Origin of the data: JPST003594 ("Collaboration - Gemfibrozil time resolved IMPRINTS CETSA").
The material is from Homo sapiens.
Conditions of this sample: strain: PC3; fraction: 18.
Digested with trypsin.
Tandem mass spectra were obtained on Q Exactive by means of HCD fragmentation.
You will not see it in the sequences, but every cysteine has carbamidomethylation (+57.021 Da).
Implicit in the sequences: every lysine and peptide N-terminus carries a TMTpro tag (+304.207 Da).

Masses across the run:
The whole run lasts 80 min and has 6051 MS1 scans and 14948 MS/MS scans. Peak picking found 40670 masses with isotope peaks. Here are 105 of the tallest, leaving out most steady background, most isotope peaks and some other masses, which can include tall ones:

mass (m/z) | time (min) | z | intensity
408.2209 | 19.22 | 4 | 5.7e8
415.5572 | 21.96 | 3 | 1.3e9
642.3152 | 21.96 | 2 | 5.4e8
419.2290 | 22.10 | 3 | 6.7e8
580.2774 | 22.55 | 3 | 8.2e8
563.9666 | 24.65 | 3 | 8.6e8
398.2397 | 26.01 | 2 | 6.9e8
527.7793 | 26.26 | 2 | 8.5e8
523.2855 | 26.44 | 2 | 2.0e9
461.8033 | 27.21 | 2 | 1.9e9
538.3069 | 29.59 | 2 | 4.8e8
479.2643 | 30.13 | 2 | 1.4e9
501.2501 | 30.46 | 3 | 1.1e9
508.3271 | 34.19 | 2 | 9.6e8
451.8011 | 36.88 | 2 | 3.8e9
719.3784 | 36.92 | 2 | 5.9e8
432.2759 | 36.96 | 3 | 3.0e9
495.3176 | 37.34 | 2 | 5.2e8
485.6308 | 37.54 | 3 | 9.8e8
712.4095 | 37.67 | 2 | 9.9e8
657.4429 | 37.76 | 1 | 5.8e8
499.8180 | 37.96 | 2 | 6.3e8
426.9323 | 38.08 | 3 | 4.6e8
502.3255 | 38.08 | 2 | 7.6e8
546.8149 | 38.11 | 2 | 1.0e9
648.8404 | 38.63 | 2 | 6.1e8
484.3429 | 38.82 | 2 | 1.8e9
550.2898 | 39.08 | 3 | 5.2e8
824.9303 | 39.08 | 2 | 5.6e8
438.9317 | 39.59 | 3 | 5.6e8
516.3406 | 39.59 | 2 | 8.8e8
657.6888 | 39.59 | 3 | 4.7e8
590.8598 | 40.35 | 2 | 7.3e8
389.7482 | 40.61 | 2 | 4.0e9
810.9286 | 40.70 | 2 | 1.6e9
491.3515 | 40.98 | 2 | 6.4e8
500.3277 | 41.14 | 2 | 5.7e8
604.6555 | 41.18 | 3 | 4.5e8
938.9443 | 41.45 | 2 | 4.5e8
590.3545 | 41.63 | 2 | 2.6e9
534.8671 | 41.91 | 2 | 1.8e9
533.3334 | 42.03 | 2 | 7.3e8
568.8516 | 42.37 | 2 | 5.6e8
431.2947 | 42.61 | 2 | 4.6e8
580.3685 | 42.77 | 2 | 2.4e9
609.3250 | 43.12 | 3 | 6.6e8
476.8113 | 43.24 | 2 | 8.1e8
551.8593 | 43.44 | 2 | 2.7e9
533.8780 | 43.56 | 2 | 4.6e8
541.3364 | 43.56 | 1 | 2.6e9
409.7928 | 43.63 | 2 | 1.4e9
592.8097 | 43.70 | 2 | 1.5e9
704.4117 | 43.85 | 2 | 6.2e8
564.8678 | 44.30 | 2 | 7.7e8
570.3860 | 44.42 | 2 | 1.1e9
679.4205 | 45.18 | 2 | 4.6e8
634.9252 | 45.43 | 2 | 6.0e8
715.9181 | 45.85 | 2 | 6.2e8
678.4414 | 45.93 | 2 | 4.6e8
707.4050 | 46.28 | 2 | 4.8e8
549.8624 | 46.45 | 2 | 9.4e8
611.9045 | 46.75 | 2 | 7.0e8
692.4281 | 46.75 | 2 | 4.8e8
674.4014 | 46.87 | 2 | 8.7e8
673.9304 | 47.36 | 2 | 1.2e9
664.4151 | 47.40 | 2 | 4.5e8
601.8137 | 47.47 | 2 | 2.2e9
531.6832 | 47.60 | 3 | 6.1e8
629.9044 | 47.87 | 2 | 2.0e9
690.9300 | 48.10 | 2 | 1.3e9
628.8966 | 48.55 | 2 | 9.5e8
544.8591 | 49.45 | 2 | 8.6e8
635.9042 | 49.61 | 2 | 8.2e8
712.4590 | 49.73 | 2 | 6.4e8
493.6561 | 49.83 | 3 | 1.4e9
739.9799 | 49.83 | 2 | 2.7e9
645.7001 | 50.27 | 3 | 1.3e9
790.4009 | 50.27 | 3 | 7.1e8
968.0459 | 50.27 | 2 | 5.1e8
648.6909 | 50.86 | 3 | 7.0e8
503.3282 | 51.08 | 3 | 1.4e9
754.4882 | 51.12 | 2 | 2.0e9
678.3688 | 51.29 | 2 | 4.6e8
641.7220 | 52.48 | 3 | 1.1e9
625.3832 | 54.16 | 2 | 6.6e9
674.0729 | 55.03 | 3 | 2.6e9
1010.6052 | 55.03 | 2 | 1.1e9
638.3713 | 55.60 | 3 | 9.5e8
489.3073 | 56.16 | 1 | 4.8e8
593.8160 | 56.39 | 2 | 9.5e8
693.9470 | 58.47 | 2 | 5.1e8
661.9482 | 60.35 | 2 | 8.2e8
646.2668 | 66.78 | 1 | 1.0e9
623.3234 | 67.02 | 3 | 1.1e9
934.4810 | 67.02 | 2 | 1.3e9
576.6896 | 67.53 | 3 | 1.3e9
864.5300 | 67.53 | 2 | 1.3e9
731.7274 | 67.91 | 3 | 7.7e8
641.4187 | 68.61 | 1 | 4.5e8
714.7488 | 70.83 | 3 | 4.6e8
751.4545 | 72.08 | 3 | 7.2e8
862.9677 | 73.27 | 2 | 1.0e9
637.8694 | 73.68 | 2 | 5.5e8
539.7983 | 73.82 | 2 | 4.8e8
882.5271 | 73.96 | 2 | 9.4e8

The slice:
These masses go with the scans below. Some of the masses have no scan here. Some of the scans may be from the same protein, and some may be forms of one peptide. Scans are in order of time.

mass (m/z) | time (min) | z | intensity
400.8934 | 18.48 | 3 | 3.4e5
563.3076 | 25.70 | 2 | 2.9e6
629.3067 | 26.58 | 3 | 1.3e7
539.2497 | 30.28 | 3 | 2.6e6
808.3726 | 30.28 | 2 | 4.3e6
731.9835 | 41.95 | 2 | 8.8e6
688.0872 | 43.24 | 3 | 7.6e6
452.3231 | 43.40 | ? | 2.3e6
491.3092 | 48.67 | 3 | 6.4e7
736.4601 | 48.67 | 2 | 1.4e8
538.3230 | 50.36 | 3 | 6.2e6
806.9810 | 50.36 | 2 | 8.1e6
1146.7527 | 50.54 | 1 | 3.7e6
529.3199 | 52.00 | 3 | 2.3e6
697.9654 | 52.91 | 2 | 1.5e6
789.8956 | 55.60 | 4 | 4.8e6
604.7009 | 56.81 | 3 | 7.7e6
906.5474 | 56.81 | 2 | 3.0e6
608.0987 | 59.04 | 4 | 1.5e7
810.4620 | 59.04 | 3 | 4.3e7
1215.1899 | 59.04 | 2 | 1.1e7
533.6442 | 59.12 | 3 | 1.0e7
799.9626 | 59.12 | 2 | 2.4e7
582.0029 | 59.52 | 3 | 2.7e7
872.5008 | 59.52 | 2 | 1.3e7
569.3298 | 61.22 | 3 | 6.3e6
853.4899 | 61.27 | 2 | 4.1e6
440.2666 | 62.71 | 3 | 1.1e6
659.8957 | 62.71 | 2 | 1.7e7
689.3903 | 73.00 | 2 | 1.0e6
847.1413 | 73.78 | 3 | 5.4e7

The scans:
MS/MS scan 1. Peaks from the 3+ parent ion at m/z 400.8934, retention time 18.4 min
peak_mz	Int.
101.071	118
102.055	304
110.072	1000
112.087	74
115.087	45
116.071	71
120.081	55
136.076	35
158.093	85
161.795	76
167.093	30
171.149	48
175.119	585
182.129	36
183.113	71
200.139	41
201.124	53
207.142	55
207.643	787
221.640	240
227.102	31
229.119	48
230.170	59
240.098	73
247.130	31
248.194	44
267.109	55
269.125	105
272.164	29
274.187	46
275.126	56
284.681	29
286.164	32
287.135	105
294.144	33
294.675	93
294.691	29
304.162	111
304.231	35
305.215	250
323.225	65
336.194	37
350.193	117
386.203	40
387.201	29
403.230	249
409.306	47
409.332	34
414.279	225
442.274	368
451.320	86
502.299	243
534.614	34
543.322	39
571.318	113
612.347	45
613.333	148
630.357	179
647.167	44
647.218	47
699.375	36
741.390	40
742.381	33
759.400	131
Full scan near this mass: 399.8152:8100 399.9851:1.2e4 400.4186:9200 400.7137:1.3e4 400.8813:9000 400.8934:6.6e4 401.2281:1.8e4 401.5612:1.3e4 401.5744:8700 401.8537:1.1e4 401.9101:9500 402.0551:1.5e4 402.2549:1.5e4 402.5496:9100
Call: HEQVVER [firm]
Source protein: Kinetochore protein Spc24 (SPC24, Q8NBT2)
Identified fragments: 175.119 -> y1, 304.162 -> y2, 403.230 -> y3, 502.299 -> y4, 630.357 -> y5, 759.400 -> y6, 442.274 -> b1, 221.640 -> b1^2, 571.318 -> b2, 286.164 -> b2^2, 699.375 -> b3, 350.193 -> b3^2, 158.093 -> y1-17, 287.135 -> y2-17, 386.203 -> y3-17, 612.347 -> y5-18, 613.333 -> y5-17, 741.390 -> y6-18, 742.381 -> y6-17, 414.279 -> a1, 543.322 -> a2, 201.124 -> internal VE-28, 229.119 -> internal VE, 101.071 -> imm(Q), 102.055 -> imm(E), 110.072 -> imm(H), 112.087 -> imm(R-17), 305.215 -> whole tag

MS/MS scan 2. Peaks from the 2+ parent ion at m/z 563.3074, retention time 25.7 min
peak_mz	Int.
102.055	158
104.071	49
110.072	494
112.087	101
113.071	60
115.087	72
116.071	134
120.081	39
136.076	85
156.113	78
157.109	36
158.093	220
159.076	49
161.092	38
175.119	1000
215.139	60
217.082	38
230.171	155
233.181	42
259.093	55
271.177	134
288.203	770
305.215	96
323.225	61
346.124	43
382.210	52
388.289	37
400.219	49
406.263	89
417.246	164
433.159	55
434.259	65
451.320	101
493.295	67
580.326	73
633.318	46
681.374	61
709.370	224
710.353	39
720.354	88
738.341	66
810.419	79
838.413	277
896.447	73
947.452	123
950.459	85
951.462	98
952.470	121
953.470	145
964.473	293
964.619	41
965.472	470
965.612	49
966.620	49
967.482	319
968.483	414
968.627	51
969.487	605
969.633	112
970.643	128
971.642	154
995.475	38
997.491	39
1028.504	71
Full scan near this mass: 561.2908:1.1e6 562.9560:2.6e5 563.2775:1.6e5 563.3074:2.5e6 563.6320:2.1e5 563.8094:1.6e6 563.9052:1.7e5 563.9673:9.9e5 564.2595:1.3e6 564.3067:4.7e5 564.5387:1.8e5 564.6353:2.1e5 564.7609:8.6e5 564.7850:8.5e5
Call: TSSEELR [firm]
Source protein: SLAIN motif-containing protein 2 (SLAIN2, Q9P270)
Identified fragments: 175.119 -> y1, 288.203 -> y2, 417.246 -> y3, 633.318 -> y5, 720.354 -> y6, 406.263 -> b1, 493.295 -> b2, 580.326 -> b3, 709.370 -> b4, 838.413 -> b5, 157.109 -> y1-18, 158.093 -> y1-17, 271.177 -> y2-17, 400.219 -> y3-17, 681.374 -> a4, 810.419 -> a5, 346.124 -> internal SEE, 433.159 -> internal SSEE, 102.055 -> imm(E), 112.087 -> imm(R-17), 305.215 -> whole tag

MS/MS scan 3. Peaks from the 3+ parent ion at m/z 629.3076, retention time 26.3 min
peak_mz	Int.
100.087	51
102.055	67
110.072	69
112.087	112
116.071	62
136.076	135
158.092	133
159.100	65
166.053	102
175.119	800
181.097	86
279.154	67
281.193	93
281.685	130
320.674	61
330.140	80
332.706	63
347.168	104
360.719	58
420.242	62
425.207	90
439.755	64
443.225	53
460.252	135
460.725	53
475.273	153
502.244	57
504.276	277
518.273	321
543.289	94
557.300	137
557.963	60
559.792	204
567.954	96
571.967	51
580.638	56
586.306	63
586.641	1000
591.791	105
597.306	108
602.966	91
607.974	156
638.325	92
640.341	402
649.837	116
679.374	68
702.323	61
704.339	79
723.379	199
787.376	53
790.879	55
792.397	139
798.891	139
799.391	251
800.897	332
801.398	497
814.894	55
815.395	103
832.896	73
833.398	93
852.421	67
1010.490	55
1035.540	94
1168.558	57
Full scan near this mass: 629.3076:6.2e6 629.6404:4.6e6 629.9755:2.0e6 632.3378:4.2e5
Call: REGTGTEM[+15.9949]PM[+15.9949]IGDR [good]
Source protein: Peptidyl-prolyl cis-trans isomerase FKBP4 (FKBP4, Q02790)
Identified fragments: 175.119 -> y1, 347.168 -> y3, 460.252 -> y4, 704.339 -> y6, 1035.540 -> b7, 518.273 -> b7^2, 591.791 -> b8^2, 798.891 -> b12^2, 158.092 -> y1-17, 330.140 -> y3-17, 443.225 -> y4-17, 543.289 -> y5-64, 640.341 -> y6-64, 787.376 -> y7-64, 607.974 -> precursor-64^3, 102.055 -> imm(E), 112.087 -> imm(R-17), 799.391 -> b12^2 13C

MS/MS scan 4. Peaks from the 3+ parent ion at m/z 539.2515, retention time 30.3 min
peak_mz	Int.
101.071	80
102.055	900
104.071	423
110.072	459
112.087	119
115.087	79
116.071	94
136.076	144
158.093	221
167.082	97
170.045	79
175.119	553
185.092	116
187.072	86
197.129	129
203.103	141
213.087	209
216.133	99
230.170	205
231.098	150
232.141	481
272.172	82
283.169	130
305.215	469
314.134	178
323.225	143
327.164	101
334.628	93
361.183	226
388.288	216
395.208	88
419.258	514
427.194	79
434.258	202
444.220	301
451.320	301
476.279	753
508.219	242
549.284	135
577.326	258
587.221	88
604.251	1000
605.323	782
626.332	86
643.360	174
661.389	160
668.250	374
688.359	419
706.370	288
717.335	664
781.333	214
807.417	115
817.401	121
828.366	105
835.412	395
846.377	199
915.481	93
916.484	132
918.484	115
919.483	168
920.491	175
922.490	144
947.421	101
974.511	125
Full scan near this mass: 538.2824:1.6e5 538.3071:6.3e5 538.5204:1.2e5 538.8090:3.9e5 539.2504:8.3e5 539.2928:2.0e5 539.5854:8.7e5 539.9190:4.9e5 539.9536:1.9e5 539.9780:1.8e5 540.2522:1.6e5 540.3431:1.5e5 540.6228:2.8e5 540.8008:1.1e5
Call: NGETELCM[+15.9949]EGR [firm]
Source protein: Activator of 90 kDa heat shock protein ATPase homolog 1 (AHSA1, O95433)
Identified fragments: 175.119 -> y1, 232.141 -> y2, 361.183 -> y3, 508.219 -> y4, 668.250 -> y5, 334.628 -> y5^2, 781.333 -> y6, 419.258 -> b1, 476.279 -> b2, 605.323 -> b3, 706.370 -> b4, 835.412 -> b5, 158.093 -> y1-17, 444.220 -> y4-64, 604.251 -> y5-64, 717.335 -> y6-64, 846.377 -> y7-64, 947.421 -> y8-64, 688.359 -> b4-18, 817.401 -> b5-18, 577.326 -> a3, 807.417 -> a5, 102.055 -> imm(E), 112.087 -> imm(R-17), 305.215 -> whole tag

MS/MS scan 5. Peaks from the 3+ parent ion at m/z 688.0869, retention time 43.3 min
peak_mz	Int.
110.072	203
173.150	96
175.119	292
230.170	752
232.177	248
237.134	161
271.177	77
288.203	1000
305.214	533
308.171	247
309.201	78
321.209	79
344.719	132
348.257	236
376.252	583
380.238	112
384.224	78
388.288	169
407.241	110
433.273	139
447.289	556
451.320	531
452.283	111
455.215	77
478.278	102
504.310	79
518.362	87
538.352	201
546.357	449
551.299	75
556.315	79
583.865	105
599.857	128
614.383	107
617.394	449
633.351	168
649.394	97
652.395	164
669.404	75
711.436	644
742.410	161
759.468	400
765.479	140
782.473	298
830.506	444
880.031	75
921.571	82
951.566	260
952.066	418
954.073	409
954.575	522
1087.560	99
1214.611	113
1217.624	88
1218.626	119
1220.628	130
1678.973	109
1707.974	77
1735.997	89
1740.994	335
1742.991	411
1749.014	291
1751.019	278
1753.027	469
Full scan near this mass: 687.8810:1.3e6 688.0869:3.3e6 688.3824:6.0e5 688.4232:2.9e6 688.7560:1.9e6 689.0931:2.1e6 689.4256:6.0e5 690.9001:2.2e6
Call: FKQEGVLNSK [good]
Source protein: Thimet oligopeptidase (THOP1, P52888)
Identified fragments: 451.320 -> y1, 538.352 -> y2, 652.395 -> y3, 765.479 -> y4, 921.571 -> y6, 452.283 -> b1, 599.857 -> b5^2, 649.394 -> b6^2, 305.214 -> whole tag

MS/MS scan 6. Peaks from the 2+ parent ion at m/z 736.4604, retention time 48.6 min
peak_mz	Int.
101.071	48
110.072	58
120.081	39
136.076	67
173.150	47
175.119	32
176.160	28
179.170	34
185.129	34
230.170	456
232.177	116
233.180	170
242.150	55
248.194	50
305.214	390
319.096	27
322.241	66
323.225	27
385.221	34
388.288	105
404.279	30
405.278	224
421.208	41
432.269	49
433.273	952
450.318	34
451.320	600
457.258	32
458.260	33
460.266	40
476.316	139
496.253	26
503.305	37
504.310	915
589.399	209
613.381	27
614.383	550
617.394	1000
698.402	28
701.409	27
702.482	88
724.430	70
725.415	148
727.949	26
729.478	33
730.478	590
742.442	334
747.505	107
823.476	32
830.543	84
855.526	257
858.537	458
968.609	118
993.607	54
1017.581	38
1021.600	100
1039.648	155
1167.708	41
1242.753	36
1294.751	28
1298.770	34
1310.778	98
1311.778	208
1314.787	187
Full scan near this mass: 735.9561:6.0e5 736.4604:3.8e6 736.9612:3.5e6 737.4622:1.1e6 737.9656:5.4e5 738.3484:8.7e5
Call: QALLQYK [firm]
Source protein: Peptidyl-prolyl cis-trans isomerase FKBP4 (FKBP4, Q02790)
Identified fragments: 451.320 -> y1, 614.383 -> y2, 742.442 -> y3, 855.526 -> y4, 968.609 -> y5, 1039.648 -> y6, 433.273 -> b1, 504.310 -> b2, 617.394 -> b3, 730.478 -> b4, 858.537 -> b5, 1021.600 -> b6, 724.430 -> y3-18, 725.415 -> y3-17, 405.278 -> a1, 476.316 -> a2, 589.399 -> a3, 702.482 -> a4, 830.543 -> a5, 993.607 -> a6, 727.949 -> precursor-17^2, 185.129 -> internal AL, 242.150 -> internal LQ, 101.071 -> imm(Q), 136.076 -> imm(Y), 305.214 -> whole tag

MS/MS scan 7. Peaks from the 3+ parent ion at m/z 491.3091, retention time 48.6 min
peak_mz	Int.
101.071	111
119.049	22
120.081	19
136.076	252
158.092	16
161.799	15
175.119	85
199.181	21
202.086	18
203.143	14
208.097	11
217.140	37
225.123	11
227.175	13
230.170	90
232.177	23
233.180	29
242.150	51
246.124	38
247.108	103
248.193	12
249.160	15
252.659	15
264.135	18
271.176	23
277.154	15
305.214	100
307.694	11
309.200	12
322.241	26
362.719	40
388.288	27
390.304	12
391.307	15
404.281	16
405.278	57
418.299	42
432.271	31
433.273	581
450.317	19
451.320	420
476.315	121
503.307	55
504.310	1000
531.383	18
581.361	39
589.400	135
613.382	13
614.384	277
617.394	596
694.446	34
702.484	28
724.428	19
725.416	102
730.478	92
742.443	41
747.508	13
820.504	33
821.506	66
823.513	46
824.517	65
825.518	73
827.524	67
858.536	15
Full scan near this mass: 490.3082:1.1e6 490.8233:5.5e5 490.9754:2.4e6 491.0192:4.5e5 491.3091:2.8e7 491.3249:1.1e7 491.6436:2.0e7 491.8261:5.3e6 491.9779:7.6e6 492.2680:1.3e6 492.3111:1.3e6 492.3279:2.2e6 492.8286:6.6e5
The same neutral mass as scan 6, in a different charge state and at about the same time. The peaks in common include scan 6's b1, b2, b3, b4, b5, y1, y2 and y3.
Call: QALLQYK [firm]
Source protein: Peptidyl-prolyl cis-trans isomerase FKBP4 (FKBP4, Q02790)
Identified fragments: 451.320 -> y1, 614.384 -> y2, 307.694 -> y2^2, 742.443 -> y3, 433.273 -> b1, 504.310 -> b2, 617.394 -> b3, 730.478 -> b4, 858.536 -> b5, 724.428 -> y3-18, 725.416 -> y3-17, 405.278 -> a1, 476.315 -> a2, 589.400 -> a3, 702.484 -> a4, 199.181 -> internal LL-28, 227.175 -> internal LL, 242.150 -> internal LQ, 101.071 -> imm(Q), 136.076 -> imm(Y), 305.214 -> whole tag

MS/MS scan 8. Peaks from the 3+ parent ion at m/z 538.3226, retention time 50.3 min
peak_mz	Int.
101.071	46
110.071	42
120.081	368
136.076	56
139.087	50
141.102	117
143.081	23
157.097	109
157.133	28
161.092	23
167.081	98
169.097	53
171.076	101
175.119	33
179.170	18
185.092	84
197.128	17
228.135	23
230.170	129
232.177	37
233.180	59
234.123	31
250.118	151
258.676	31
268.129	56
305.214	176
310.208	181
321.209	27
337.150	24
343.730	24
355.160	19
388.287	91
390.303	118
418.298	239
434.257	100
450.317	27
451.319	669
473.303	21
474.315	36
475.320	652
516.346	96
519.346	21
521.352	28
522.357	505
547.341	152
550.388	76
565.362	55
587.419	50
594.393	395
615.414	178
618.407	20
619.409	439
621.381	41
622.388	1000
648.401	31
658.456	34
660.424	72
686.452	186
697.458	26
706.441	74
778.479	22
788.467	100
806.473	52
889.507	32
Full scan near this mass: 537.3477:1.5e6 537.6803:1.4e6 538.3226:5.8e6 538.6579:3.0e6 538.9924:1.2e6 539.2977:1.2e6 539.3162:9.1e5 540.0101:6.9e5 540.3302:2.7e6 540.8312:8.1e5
Call: IGFPSTSPAK [firm]
Source protein: CAP-Gly domain-containing linker protein 2 (CLIP2, Q9UDT6)
Identified fragments: 451.319 -> y1, 522.357 -> y2, 619.409 -> y3, 310.208 -> y3^2, 706.441 -> y4, 418.298 -> b1, 475.320 -> b2, 622.388 -> b3, 806.473 -> b5, 788.467 -> b5-18, 889.507 -> b6-18, 390.303 -> a1, 594.393 -> a3, 778.479 -> a5, 141.102 -> internal PA-28, 157.097 -> internal PS-28, 167.081 -> internal PS-18, 169.097 -> internal PA, 185.092 -> internal PS, 120.081 -> imm(F), 305.214 -> whole tag

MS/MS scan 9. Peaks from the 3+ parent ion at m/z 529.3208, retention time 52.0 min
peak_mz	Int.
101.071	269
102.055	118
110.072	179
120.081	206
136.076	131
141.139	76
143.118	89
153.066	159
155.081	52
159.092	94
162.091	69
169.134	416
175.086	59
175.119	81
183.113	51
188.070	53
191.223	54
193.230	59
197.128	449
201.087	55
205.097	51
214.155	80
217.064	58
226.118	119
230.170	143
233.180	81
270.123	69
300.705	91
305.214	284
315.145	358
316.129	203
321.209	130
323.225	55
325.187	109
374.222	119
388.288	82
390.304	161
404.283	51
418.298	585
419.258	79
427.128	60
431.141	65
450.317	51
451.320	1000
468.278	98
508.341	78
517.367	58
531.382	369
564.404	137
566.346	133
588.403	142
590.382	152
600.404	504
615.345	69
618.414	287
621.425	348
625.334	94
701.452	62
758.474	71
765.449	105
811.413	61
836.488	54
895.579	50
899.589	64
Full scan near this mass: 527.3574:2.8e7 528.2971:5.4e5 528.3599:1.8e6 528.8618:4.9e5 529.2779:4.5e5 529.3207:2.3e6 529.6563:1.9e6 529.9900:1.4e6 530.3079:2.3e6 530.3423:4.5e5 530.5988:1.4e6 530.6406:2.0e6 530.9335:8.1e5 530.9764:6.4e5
Call: ILSM[+15.9949]AEGIK [firm]
Source protein: CDKN2A-interacting protein (CDKN2AIP, Q9NXV6)
Identified fragments: 451.320 -> y1, 564.404 -> y2, 621.425 -> y3, 418.298 -> b1, 531.382 -> b2, 618.414 -> b3, 765.449 -> b4, 836.488 -> b5, 600.404 -> b3-18, 701.452 -> b4-64, 390.304 -> a1, 102.055 -> imm(E), 305.214 -> whole tag

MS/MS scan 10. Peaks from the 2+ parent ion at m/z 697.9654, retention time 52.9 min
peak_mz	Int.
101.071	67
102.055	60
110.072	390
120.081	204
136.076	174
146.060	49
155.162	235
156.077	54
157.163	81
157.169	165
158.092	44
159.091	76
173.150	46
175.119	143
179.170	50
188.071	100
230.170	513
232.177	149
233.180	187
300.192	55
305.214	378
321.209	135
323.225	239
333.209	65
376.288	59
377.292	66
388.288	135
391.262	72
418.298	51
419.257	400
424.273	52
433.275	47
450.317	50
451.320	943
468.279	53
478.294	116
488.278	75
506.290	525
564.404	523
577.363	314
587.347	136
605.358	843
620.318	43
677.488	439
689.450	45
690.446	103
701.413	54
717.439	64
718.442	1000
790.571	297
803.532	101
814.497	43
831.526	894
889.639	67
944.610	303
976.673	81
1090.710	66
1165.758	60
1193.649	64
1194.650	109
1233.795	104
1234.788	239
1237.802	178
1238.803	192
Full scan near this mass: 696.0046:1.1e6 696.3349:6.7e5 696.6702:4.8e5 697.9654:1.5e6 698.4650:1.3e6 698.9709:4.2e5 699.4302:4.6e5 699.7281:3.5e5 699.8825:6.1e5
Call: no reliable match

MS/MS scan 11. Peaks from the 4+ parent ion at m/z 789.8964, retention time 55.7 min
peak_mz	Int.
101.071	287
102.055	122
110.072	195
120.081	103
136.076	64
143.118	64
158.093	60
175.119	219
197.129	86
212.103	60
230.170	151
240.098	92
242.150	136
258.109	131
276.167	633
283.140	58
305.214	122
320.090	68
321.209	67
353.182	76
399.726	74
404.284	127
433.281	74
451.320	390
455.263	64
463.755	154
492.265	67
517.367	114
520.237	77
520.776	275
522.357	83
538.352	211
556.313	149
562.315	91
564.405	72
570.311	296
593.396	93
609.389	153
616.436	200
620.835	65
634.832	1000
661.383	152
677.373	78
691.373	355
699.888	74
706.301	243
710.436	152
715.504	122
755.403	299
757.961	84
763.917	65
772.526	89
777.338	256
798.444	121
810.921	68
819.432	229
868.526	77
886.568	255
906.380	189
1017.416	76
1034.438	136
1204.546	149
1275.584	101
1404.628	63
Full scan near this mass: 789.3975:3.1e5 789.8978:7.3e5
Call: EQVHQGGVELQQLEAGLQEAGEEDTR selected as M+2 [firm]
Source protein: Kinetochore protein Spc24 (SPC24, Q8NBT2)
Identified fragments: 175.119 -> y1, 276.167 -> y2, 520.237 -> y4, 706.301 -> y6, 777.338 -> y7, 906.380 -> y8, 1034.438 -> y9, 1204.546 -> y11, 1275.584 -> y12, 1404.628 -> y13, 562.315 -> b2, 661.383 -> b3, 798.444 -> b4, 399.726 -> b4^2, 463.755 -> b5^2, 492.265 -> b6^2, 520.776 -> b7^2, 570.311 -> b8^2, 634.832 -> b9^2, 691.373 -> b10^2, 755.403 -> b11^2, 819.432 -> b12^2, 158.093 -> y1-17, 1017.416 -> y9-17, 810.921 -> b12-17^2, 240.098 -> internal QE-18, 242.150 -> internal LQ, 258.109 -> internal QE, 101.071 -> imm(Q), 102.055 -> imm(E), 110.072 -> imm(H), 305.214 -> whole tag

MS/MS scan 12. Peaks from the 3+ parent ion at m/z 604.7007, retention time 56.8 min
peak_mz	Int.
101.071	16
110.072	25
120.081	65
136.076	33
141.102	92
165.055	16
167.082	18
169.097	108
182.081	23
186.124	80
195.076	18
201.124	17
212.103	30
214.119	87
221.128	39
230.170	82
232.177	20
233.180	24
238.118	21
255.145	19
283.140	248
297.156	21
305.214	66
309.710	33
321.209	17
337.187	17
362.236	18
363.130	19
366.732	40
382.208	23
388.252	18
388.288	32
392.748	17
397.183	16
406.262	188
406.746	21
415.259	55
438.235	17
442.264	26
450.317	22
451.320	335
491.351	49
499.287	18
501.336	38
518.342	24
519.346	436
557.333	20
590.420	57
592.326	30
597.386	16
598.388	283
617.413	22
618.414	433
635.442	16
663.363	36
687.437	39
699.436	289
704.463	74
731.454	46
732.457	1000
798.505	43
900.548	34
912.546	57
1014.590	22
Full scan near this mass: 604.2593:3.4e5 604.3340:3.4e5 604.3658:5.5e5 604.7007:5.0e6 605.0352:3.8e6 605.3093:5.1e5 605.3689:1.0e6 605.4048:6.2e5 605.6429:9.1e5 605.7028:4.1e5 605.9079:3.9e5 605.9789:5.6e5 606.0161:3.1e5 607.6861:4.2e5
Call: TLVNPANVTFK [firm]
Source protein: Acyl-protein thioesterase 1 (LYPLA1, O75608)
Identified fragments: 451.320 -> y1, 598.388 -> y2, 699.436 -> y3, 798.505 -> y4, 912.546 -> y5, 406.262 -> b1, 519.346 -> b2, 618.414 -> b3, 732.457 -> b4, 900.548 -> b6, 1014.590 -> b7, 501.336 -> b2-18, 491.351 -> a2, 590.420 -> a3, 704.463 -> a4, 141.102 -> internal PA-28, 169.097 -> internal PA, 186.124 -> internal VN-28, 201.124 -> internal VT, 212.103 -> internal NP, 214.119 -> internal VN, 283.140 -> internal NPA, 382.208 -> internal VNPA, 397.183 -> internal NPAN, 120.081 -> imm(F), 305.214 -> whole tag

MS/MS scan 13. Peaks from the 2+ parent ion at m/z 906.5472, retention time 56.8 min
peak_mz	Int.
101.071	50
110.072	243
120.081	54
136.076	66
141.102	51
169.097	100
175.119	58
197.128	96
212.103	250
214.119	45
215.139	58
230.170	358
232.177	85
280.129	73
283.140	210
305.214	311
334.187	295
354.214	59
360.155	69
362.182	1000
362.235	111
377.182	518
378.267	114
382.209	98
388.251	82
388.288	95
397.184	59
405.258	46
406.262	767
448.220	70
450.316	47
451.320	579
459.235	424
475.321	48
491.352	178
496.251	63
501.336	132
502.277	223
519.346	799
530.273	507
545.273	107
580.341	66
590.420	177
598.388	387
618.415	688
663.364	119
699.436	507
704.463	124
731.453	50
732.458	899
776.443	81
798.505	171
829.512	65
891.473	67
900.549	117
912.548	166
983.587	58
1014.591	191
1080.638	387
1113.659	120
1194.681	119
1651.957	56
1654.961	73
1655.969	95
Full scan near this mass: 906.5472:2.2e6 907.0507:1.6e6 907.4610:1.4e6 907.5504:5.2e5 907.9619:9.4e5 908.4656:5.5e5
Same neutral mass as scan 12, at another charge and at about the same time. The peaks in common include scan 12's b4, b6, b7, y1, y2, y3, y4 and y5.
Call: TLVNPANVTFK [firm]
Source protein: Acyl-protein thioesterase 1 (LYPLA1, O75608)
Identified fragments: 451.320 -> y1, 598.388 -> y2, 699.436 -> y3, 798.505 -> y4, 912.548 -> y5, 983.587 -> y6, 1080.638 -> y7, 1194.681 -> y8, 406.262 -> b1, 519.346 -> b2, 618.415 -> b3, 732.458 -> b4, 829.512 -> b5, 900.549 -> b6, 1014.591 -> b7, 1113.659 -> b8, 501.336 -> b2-18, 378.267 -> a1, 491.352 -> a2, 590.420 -> a3, 704.463 -> a4, 141.102 -> internal PA-28, 169.097 -> internal PA, 212.103 -> internal NP, 214.119 -> internal VN, 283.140 -> internal NPA, 382.209 -> internal VNPA, 397.184 -> internal NPAN, 120.081 -> imm(F), 305.214 -> whole tag

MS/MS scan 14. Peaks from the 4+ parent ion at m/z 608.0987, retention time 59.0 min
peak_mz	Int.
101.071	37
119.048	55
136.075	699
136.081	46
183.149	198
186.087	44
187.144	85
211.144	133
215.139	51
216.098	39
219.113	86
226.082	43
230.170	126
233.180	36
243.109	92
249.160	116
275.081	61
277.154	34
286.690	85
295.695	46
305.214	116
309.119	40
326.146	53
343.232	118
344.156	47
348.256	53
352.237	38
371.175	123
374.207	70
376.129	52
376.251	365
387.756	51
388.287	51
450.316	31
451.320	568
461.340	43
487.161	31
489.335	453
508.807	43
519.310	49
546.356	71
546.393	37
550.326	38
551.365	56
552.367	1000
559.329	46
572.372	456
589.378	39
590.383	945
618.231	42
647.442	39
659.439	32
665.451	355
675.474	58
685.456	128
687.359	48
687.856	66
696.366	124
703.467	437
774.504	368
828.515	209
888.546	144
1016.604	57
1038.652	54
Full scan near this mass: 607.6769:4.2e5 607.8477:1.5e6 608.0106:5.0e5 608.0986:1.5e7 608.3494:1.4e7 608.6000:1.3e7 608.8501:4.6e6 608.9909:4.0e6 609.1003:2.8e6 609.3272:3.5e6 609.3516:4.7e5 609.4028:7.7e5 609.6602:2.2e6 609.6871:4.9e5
Call: AITIANQTNCPLYITK [firm]
Source protein: Dihydropyrimidinase-related protein 2 (DPYSL2, Q16555)
Identified fragments: 451.320 -> y1, 552.367 -> y2, 665.451 -> y3, 828.515 -> y4, 1038.652 -> y6, 376.251 -> b1, 489.335 -> b2, 590.383 -> b3, 703.467 -> b4, 774.504 -> b5, 888.546 -> b6, 1016.604 -> b7, 647.442 -> y3-18, 572.372 -> b3-18, 685.456 -> b4-18, 348.256 -> a1, 461.340 -> a2, 675.474 -> a4, 183.149 -> internal PL-28, 186.087 -> internal AN, 187.144 -> internal IT-28, 211.144 -> internal PL, 215.139 -> internal IT, 216.098 -> internal TN, 243.109 -> internal NQ, 249.160 -> internal LY-28, 275.081 -> internal NC, 277.154 -> internal LY, 326.146 -> internal NQT-18, 344.156 -> internal NQT, 371.175 -> internal CPL, 374.207 -> internal PLY, 376.129 -> internal TNC, 101.071 -> imm(Q), 136.075 -> imm(Y), 305.214 -> whole tag

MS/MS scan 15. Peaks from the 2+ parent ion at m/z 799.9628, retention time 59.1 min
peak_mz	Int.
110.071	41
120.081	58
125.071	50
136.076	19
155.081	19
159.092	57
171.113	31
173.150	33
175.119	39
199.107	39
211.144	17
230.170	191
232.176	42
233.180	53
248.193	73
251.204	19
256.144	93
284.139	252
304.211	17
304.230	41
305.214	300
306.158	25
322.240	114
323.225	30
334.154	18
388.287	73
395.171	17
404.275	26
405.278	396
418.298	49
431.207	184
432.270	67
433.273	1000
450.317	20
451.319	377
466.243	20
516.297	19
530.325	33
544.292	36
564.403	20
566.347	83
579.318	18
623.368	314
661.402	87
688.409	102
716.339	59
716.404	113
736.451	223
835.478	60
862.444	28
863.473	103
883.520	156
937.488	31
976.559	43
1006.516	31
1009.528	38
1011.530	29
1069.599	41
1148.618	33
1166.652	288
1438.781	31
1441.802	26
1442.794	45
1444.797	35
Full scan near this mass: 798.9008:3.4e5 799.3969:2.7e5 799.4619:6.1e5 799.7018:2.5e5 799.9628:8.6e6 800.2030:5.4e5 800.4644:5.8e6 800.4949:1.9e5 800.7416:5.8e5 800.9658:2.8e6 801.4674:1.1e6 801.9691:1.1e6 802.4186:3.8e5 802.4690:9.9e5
Call: QPWFLGDK [firm]
Source protein: Glutathione S-transferase Mu 2 (GSTM2, P28161)
Identified fragments: 451.319 -> y1, 566.347 -> y2, 623.368 -> y3, 736.451 -> y4, 883.520 -> y5, 1069.599 -> y6, 1166.652 -> y7, 433.273 -> b1, 530.325 -> b2, 716.404 -> b3, 863.473 -> b4, 976.559 -> b5, 405.278 -> a1, 688.409 -> a3, 835.478 -> a4, 171.113 -> internal LG, 256.144 -> internal PW-28, 284.139 -> internal PW, 306.158 -> internal WF-28, 334.154 -> internal WF, 431.207 -> internal PWF, 544.292 -> internal PWFL, 716.339 -> internal PWFLGD, 120.081 -> imm(F), 159.092 -> imm(W), 305.214 -> whole tag

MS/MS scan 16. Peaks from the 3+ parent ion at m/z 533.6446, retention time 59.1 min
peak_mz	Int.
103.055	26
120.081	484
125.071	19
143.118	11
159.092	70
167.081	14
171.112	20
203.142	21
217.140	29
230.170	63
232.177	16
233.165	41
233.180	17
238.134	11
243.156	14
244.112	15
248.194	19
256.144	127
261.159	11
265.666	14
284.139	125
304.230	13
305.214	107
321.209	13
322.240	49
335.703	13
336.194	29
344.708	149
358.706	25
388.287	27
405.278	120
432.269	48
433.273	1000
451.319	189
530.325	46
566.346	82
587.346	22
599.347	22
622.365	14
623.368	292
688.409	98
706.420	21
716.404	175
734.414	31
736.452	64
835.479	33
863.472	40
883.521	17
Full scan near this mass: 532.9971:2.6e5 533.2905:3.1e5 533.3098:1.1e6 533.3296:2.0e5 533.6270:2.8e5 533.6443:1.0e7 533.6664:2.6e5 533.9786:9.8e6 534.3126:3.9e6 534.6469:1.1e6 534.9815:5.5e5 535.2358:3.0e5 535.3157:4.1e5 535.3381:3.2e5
Same neutral mass as scan 15, in a different charge state and at about the same time. Recurring here: scan 15's b2, b3, b4, y1, y2, y3, y4 and y5.
Call: QPWFLGDK [firm]
Source protein: Glutathione S-transferase Mu 2 (GSTM2, P28161)
Identified fragments: 451.319 -> y1, 566.346 -> y2, 623.368 -> y3, 736.452 -> y4, 883.521 -> y5, 433.273 -> b1, 530.325 -> b2, 716.404 -> b3, 863.472 -> b4, 405.278 -> a1, 688.409 -> a3, 835.479 -> a4, 143.118 -> internal LG-28, 171.112 -> internal LG, 233.165 -> internal FL-28, 256.144 -> internal PW-28, 261.159 -> internal FL, 284.139 -> internal PW, 120.081 -> imm(F), 159.092 -> imm(W), 305.214 -> whole tag

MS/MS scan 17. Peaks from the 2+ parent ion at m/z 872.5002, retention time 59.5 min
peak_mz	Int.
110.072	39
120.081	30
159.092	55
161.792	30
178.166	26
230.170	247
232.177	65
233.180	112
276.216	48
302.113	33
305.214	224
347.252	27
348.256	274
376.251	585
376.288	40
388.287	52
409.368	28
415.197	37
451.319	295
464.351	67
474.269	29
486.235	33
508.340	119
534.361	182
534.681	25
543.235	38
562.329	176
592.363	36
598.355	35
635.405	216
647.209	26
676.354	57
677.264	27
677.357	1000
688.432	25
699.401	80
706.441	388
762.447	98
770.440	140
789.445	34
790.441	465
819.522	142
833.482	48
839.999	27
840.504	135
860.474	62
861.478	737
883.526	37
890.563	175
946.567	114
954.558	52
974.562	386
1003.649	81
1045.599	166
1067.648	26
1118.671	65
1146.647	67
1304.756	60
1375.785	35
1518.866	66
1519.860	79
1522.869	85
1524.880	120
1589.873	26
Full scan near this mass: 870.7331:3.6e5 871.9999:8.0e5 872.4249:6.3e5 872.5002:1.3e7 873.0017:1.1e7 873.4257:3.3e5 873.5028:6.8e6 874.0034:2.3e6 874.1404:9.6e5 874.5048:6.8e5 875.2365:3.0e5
Call: AWDIAIATM[+15.9949]K [firm]
Source protein: Peptidyl-prolyl cis-trans isomerase FKBP4 (FKBP4, Q02790)
Identified fragments: 451.319 -> y1, 598.355 -> y2, 699.401 -> y3, 770.440 -> y4, 883.526 -> y5, 954.558 -> y6, 1067.648 -> y7, 376.251 -> b1, 562.329 -> b2, 677.357 -> b3, 790.441 -> b4, 861.478 -> b5, 974.562 -> b6, 1045.599 -> b7, 1146.647 -> b8, 635.405 -> y3-64, 706.441 -> y4-64, 819.522 -> y5-64, 890.563 -> y6-64, 1003.649 -> y7-64, 1118.671 -> y8-64, 1304.756 -> y9-64, 348.256 -> a1, 762.447 -> a4, 833.482 -> a5, 946.567 -> a6, 840.504 -> precursor-64^2, 302.113 -> internal WD, 415.197 -> internal WDI, 486.235 -> internal WDIA, 159.092 -> imm(W), 305.214 -> whole tag

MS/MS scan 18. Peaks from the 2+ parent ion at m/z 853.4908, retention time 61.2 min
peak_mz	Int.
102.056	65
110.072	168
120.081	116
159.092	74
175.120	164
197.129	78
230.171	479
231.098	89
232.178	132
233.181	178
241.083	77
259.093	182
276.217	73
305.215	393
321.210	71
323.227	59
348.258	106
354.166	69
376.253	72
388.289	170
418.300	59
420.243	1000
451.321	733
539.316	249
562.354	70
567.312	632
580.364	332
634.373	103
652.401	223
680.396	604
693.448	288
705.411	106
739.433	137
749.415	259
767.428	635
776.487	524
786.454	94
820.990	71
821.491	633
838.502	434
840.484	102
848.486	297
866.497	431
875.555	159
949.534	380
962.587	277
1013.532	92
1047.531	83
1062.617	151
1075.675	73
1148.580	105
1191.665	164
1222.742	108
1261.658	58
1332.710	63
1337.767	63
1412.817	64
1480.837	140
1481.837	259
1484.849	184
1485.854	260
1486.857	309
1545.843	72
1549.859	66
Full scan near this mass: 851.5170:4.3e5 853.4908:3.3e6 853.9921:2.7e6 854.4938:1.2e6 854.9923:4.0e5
Call: DFLSVM[+15.9949]LEK [firm]
Source protein: Glutathione S-transferase kappa 1 (GSTK1, Q9Y2Q3)
Identified fragments: 451.321 -> y1, 580.364 -> y2, 693.448 -> y3, 840.484 -> y4, 420.243 -> b1, 567.312 -> b2, 680.396 -> b3, 767.428 -> b4, 866.497 -> b5, 1013.532 -> b6, 562.354 -> y2-18, 776.487 -> y4-64, 875.555 -> y5-64, 962.587 -> y6-64, 1075.675 -> y7-64, 1222.742 -> y8-64, 749.415 -> b4-18, 848.486 -> b5-18, 949.534 -> b6-64, 1062.617 -> b7-64, 1191.665 -> b8-64, 539.316 -> a2, 652.401 -> a3, 739.433 -> a4, 838.502 -> a5, 821.491 -> precursor-64^2, 102.056 -> imm(E), 120.081 -> imm(F), 305.215 -> whole tag

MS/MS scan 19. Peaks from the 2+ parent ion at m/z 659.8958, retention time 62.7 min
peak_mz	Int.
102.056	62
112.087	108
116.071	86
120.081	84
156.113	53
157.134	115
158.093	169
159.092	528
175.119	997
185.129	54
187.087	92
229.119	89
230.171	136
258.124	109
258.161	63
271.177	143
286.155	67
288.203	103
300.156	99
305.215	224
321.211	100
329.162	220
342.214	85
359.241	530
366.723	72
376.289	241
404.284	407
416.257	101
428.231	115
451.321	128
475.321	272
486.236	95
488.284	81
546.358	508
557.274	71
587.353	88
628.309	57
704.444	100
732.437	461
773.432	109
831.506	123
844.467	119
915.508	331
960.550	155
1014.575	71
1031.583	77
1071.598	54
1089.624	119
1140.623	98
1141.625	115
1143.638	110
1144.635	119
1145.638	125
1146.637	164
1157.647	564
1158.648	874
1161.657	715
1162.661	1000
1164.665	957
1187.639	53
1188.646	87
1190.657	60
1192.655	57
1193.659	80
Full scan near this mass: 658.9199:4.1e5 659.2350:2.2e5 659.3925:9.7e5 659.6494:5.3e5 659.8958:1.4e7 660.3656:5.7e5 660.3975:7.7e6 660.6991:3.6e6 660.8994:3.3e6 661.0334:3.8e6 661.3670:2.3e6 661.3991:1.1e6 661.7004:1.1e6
Call: VAAWVEALR [firm]
Source protein: CDKN2A-interacting protein (CDKN2AIP, Q9NXV6)
Identified fragments: 175.119 -> y1, 288.203 -> y2, 359.241 -> y3, 488.284 -> y4, 587.353 -> y5, 773.432 -> y6, 844.467 -> y7, 915.508 -> y8, 404.284 -> b1, 475.321 -> b2, 546.358 -> b3, 732.437 -> b4, 831.506 -> b5, 960.550 -> b6, 1031.583 -> b7, 158.093 -> y1-17, 271.177 -> y2-17, 342.214 -> y3-17, 376.289 -> a1, 704.444 -> a4, 157.134 -> internal AL-28, 185.129 -> internal AL, 229.119 -> internal VE, 258.124 -> internal AW, 258.161 -> internal WV-28, 286.155 -> internal WV, 300.156 -> internal VEA, 329.162 -> internal AAW, 428.231 -> internal AAWV, 486.236 -> internal AWVE, 102.056 -> imm(E), 112.087 -> imm(R-17), 159.092 -> imm(W), 305.215 -> whole tag

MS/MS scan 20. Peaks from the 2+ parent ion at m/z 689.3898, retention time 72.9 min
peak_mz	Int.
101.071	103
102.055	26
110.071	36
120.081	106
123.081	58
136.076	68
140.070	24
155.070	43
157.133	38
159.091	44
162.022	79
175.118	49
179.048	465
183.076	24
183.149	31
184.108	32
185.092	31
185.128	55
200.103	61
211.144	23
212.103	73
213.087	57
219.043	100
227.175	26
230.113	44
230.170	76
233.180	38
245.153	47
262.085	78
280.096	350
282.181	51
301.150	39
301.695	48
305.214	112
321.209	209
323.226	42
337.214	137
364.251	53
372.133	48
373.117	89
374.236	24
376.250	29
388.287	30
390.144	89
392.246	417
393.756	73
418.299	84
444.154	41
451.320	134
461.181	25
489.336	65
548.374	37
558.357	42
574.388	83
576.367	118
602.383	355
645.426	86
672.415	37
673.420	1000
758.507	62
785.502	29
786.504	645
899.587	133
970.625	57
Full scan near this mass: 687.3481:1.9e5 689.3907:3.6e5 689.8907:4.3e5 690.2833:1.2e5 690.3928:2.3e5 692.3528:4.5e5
Call: SPLALLAQTC [firm]
Source protein: Zinc finger protein 503 (ZNF503, Q96F45) (or a close relative)
Identified fragments: 179.048 -> y1, 280.096 -> y2, 392.246 -> b1, 602.383 -> b3, 673.420 -> b4, 786.504 -> b5, 899.587 -> b6, 970.625 -> b7, 262.085 -> y2-18, 390.144 -> y3-18, 461.181 -> y4-18, 364.251 -> a1, 574.388 -> a3, 645.426 -> a4, 758.507 -> a5, 157.133 -> internal LA-28, 183.149 -> internal PL-28, 185.128 -> internal LA, 200.103 -> internal AQ, 211.144 -> internal PL, 212.103 -> internal QT-18, 227.175 -> internal LL, 230.113 -> internal QT, 282.181 -> internal PLA, 301.150 -> internal AQT, 101.071 -> imm(Q), 305.214 -> whole tag

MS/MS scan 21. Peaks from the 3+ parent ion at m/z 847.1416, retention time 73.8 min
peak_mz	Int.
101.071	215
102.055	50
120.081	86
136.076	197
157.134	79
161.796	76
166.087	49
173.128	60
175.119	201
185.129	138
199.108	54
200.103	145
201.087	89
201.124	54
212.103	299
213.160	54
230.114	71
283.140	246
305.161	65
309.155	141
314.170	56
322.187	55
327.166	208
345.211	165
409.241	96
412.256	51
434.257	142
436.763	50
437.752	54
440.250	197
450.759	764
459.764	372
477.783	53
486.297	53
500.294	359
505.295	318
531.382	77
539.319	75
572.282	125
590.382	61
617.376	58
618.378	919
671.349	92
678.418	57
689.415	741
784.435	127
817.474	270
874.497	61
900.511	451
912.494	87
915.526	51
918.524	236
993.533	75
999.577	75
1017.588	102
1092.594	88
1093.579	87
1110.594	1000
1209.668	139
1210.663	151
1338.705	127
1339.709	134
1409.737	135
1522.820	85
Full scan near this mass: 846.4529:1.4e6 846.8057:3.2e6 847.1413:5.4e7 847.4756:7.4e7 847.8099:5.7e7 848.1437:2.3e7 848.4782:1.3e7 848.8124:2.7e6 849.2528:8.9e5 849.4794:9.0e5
Call: EALAQTVLAEVPTQLVSYFR [firm]
Source protein: Copine-1 (CPNE1, Q99829)
Identified fragments: 175.119 -> y1, 322.187 -> y2, 572.282 -> y4, 671.349 -> y5, 784.435 -> y6, 912.494 -> y7, 1110.594 -> y9, 1209.668 -> y10, 1338.705 -> y11, 1409.737 -> y12, 1522.820 -> y13, 434.257 -> b1, 505.295 -> b2, 618.378 -> b3, 689.415 -> b4, 817.474 -> b5, 918.524 -> b6, 1017.588 -> b7, 305.161 -> y2-17, 900.511 -> b6-18, 999.577 -> b7-18, 590.382 -> a3, 157.134 -> internal AL-28, 173.128 -> internal TV-28, 185.129 -> internal AL, 199.108 -> internal PT, 200.103 -> internal AQ, 201.087 -> internal AE, 201.124 -> internal TV, 212.103 -> internal QT-18, 213.160 -> internal VL, 230.114 -> internal QT, 309.155 -> internal PTQ-18, 314.170 -> internal LAE, 327.166 -> internal PTQ, 440.250 -> internal PTQL, 539.319 -> internal PTQLV, 101.071 -> imm(Q), 102.055 -> imm(E), 120.081 -> imm(F), 136.076 -> imm(Y), 1210.663 -> y10 13C, 1339.709 -> y11 13C

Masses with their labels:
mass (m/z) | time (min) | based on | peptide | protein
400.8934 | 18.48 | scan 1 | HEQVVER | SPC24
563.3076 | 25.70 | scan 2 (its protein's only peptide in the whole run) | TSSEELR | SLAIN2 (rests on one peptide)
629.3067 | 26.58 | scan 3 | REGTGTEM[+15.9949]PM[+15.9949]IGDR | FKBP4
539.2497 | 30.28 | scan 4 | NGETELCM[+15.9949]EGR | AHSA1
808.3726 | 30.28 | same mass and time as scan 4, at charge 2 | NGETELCM[+15.9949]EGR | AHSA1
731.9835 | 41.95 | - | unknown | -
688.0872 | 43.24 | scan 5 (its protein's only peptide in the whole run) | FKQEGVLNSK | THOP1 (rests on one peptide)
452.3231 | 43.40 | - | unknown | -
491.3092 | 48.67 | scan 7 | QALLQYK | FKBP4
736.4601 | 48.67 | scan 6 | QALLQYK | FKBP4
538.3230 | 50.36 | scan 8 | IGFPSTSPAK | CLIP2
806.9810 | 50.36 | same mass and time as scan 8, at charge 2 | IGFPSTSPAK | CLIP2
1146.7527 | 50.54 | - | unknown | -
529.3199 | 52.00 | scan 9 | ILSM[+15.9949]AEGIK | CDKN2AIP
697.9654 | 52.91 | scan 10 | unknown | -
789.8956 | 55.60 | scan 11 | EQVHQGGVELQQLEAGLQEAGEEDTR selected as M+2 | SPC24
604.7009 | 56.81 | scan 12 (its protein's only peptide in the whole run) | TLVNPANVTFK | LYPLA1 (rests on one peptide)
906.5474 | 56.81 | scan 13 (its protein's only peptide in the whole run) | TLVNPANVTFK | LYPLA1 (rests on one peptide)
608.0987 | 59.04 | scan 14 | AITIANQTNCPLYITK | DPYSL2
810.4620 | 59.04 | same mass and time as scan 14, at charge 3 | AITIANQTNCPLYITK | DPYSL2
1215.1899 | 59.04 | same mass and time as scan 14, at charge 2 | AITIANQTNCPLYITK | DPYSL2
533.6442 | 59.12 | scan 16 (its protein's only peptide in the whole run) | QPWFLGDK | GSTM2 (rests on one peptide)
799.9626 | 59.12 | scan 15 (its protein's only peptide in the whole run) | QPWFLGDK | GSTM2 (rests on one peptide)
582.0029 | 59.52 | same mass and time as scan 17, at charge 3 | AWDIAIATM[+15.9949]K | FKBP4
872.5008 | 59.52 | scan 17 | AWDIAIATM[+15.9949]K | FKBP4
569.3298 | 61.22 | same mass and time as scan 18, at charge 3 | DFLSVM[+15.9949]LEK | GSTK1
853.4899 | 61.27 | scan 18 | DFLSVM[+15.9949]LEK | GSTK1
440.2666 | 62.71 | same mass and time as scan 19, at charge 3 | VAAWVEALR | CDKN2AIP
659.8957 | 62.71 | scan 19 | VAAWVEALR | CDKN2AIP
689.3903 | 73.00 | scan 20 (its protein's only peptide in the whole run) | SPLALLAQTC | ZNF503 (or a close relative) (rests on one peptide)
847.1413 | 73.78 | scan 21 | EALAQTVLAEVPTQLVSYFR | CPNE1

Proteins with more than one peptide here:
- Scans 1 and 11: 2 peptides of Kinetochore protein Spc24 (SPC24, Q8NBT2). These scans cover residues 34-40 and 71-96 of its 197 residues.
- Scans 3, 6, 7 and 17: 3 peptides of Peptidyl-prolyl cis-trans isomerase FKBP4 (FKBP4, Q02790). These scans cover residues 39-52, 89-98 and 288-294 of its 459 residues.
- Scans 9 and 19: 2 peptides of CDKN2A-interacting protein (CDKN2AIP, Q9NXV6). These scans cover residues 15-23 and 100-108 of its 580 residues.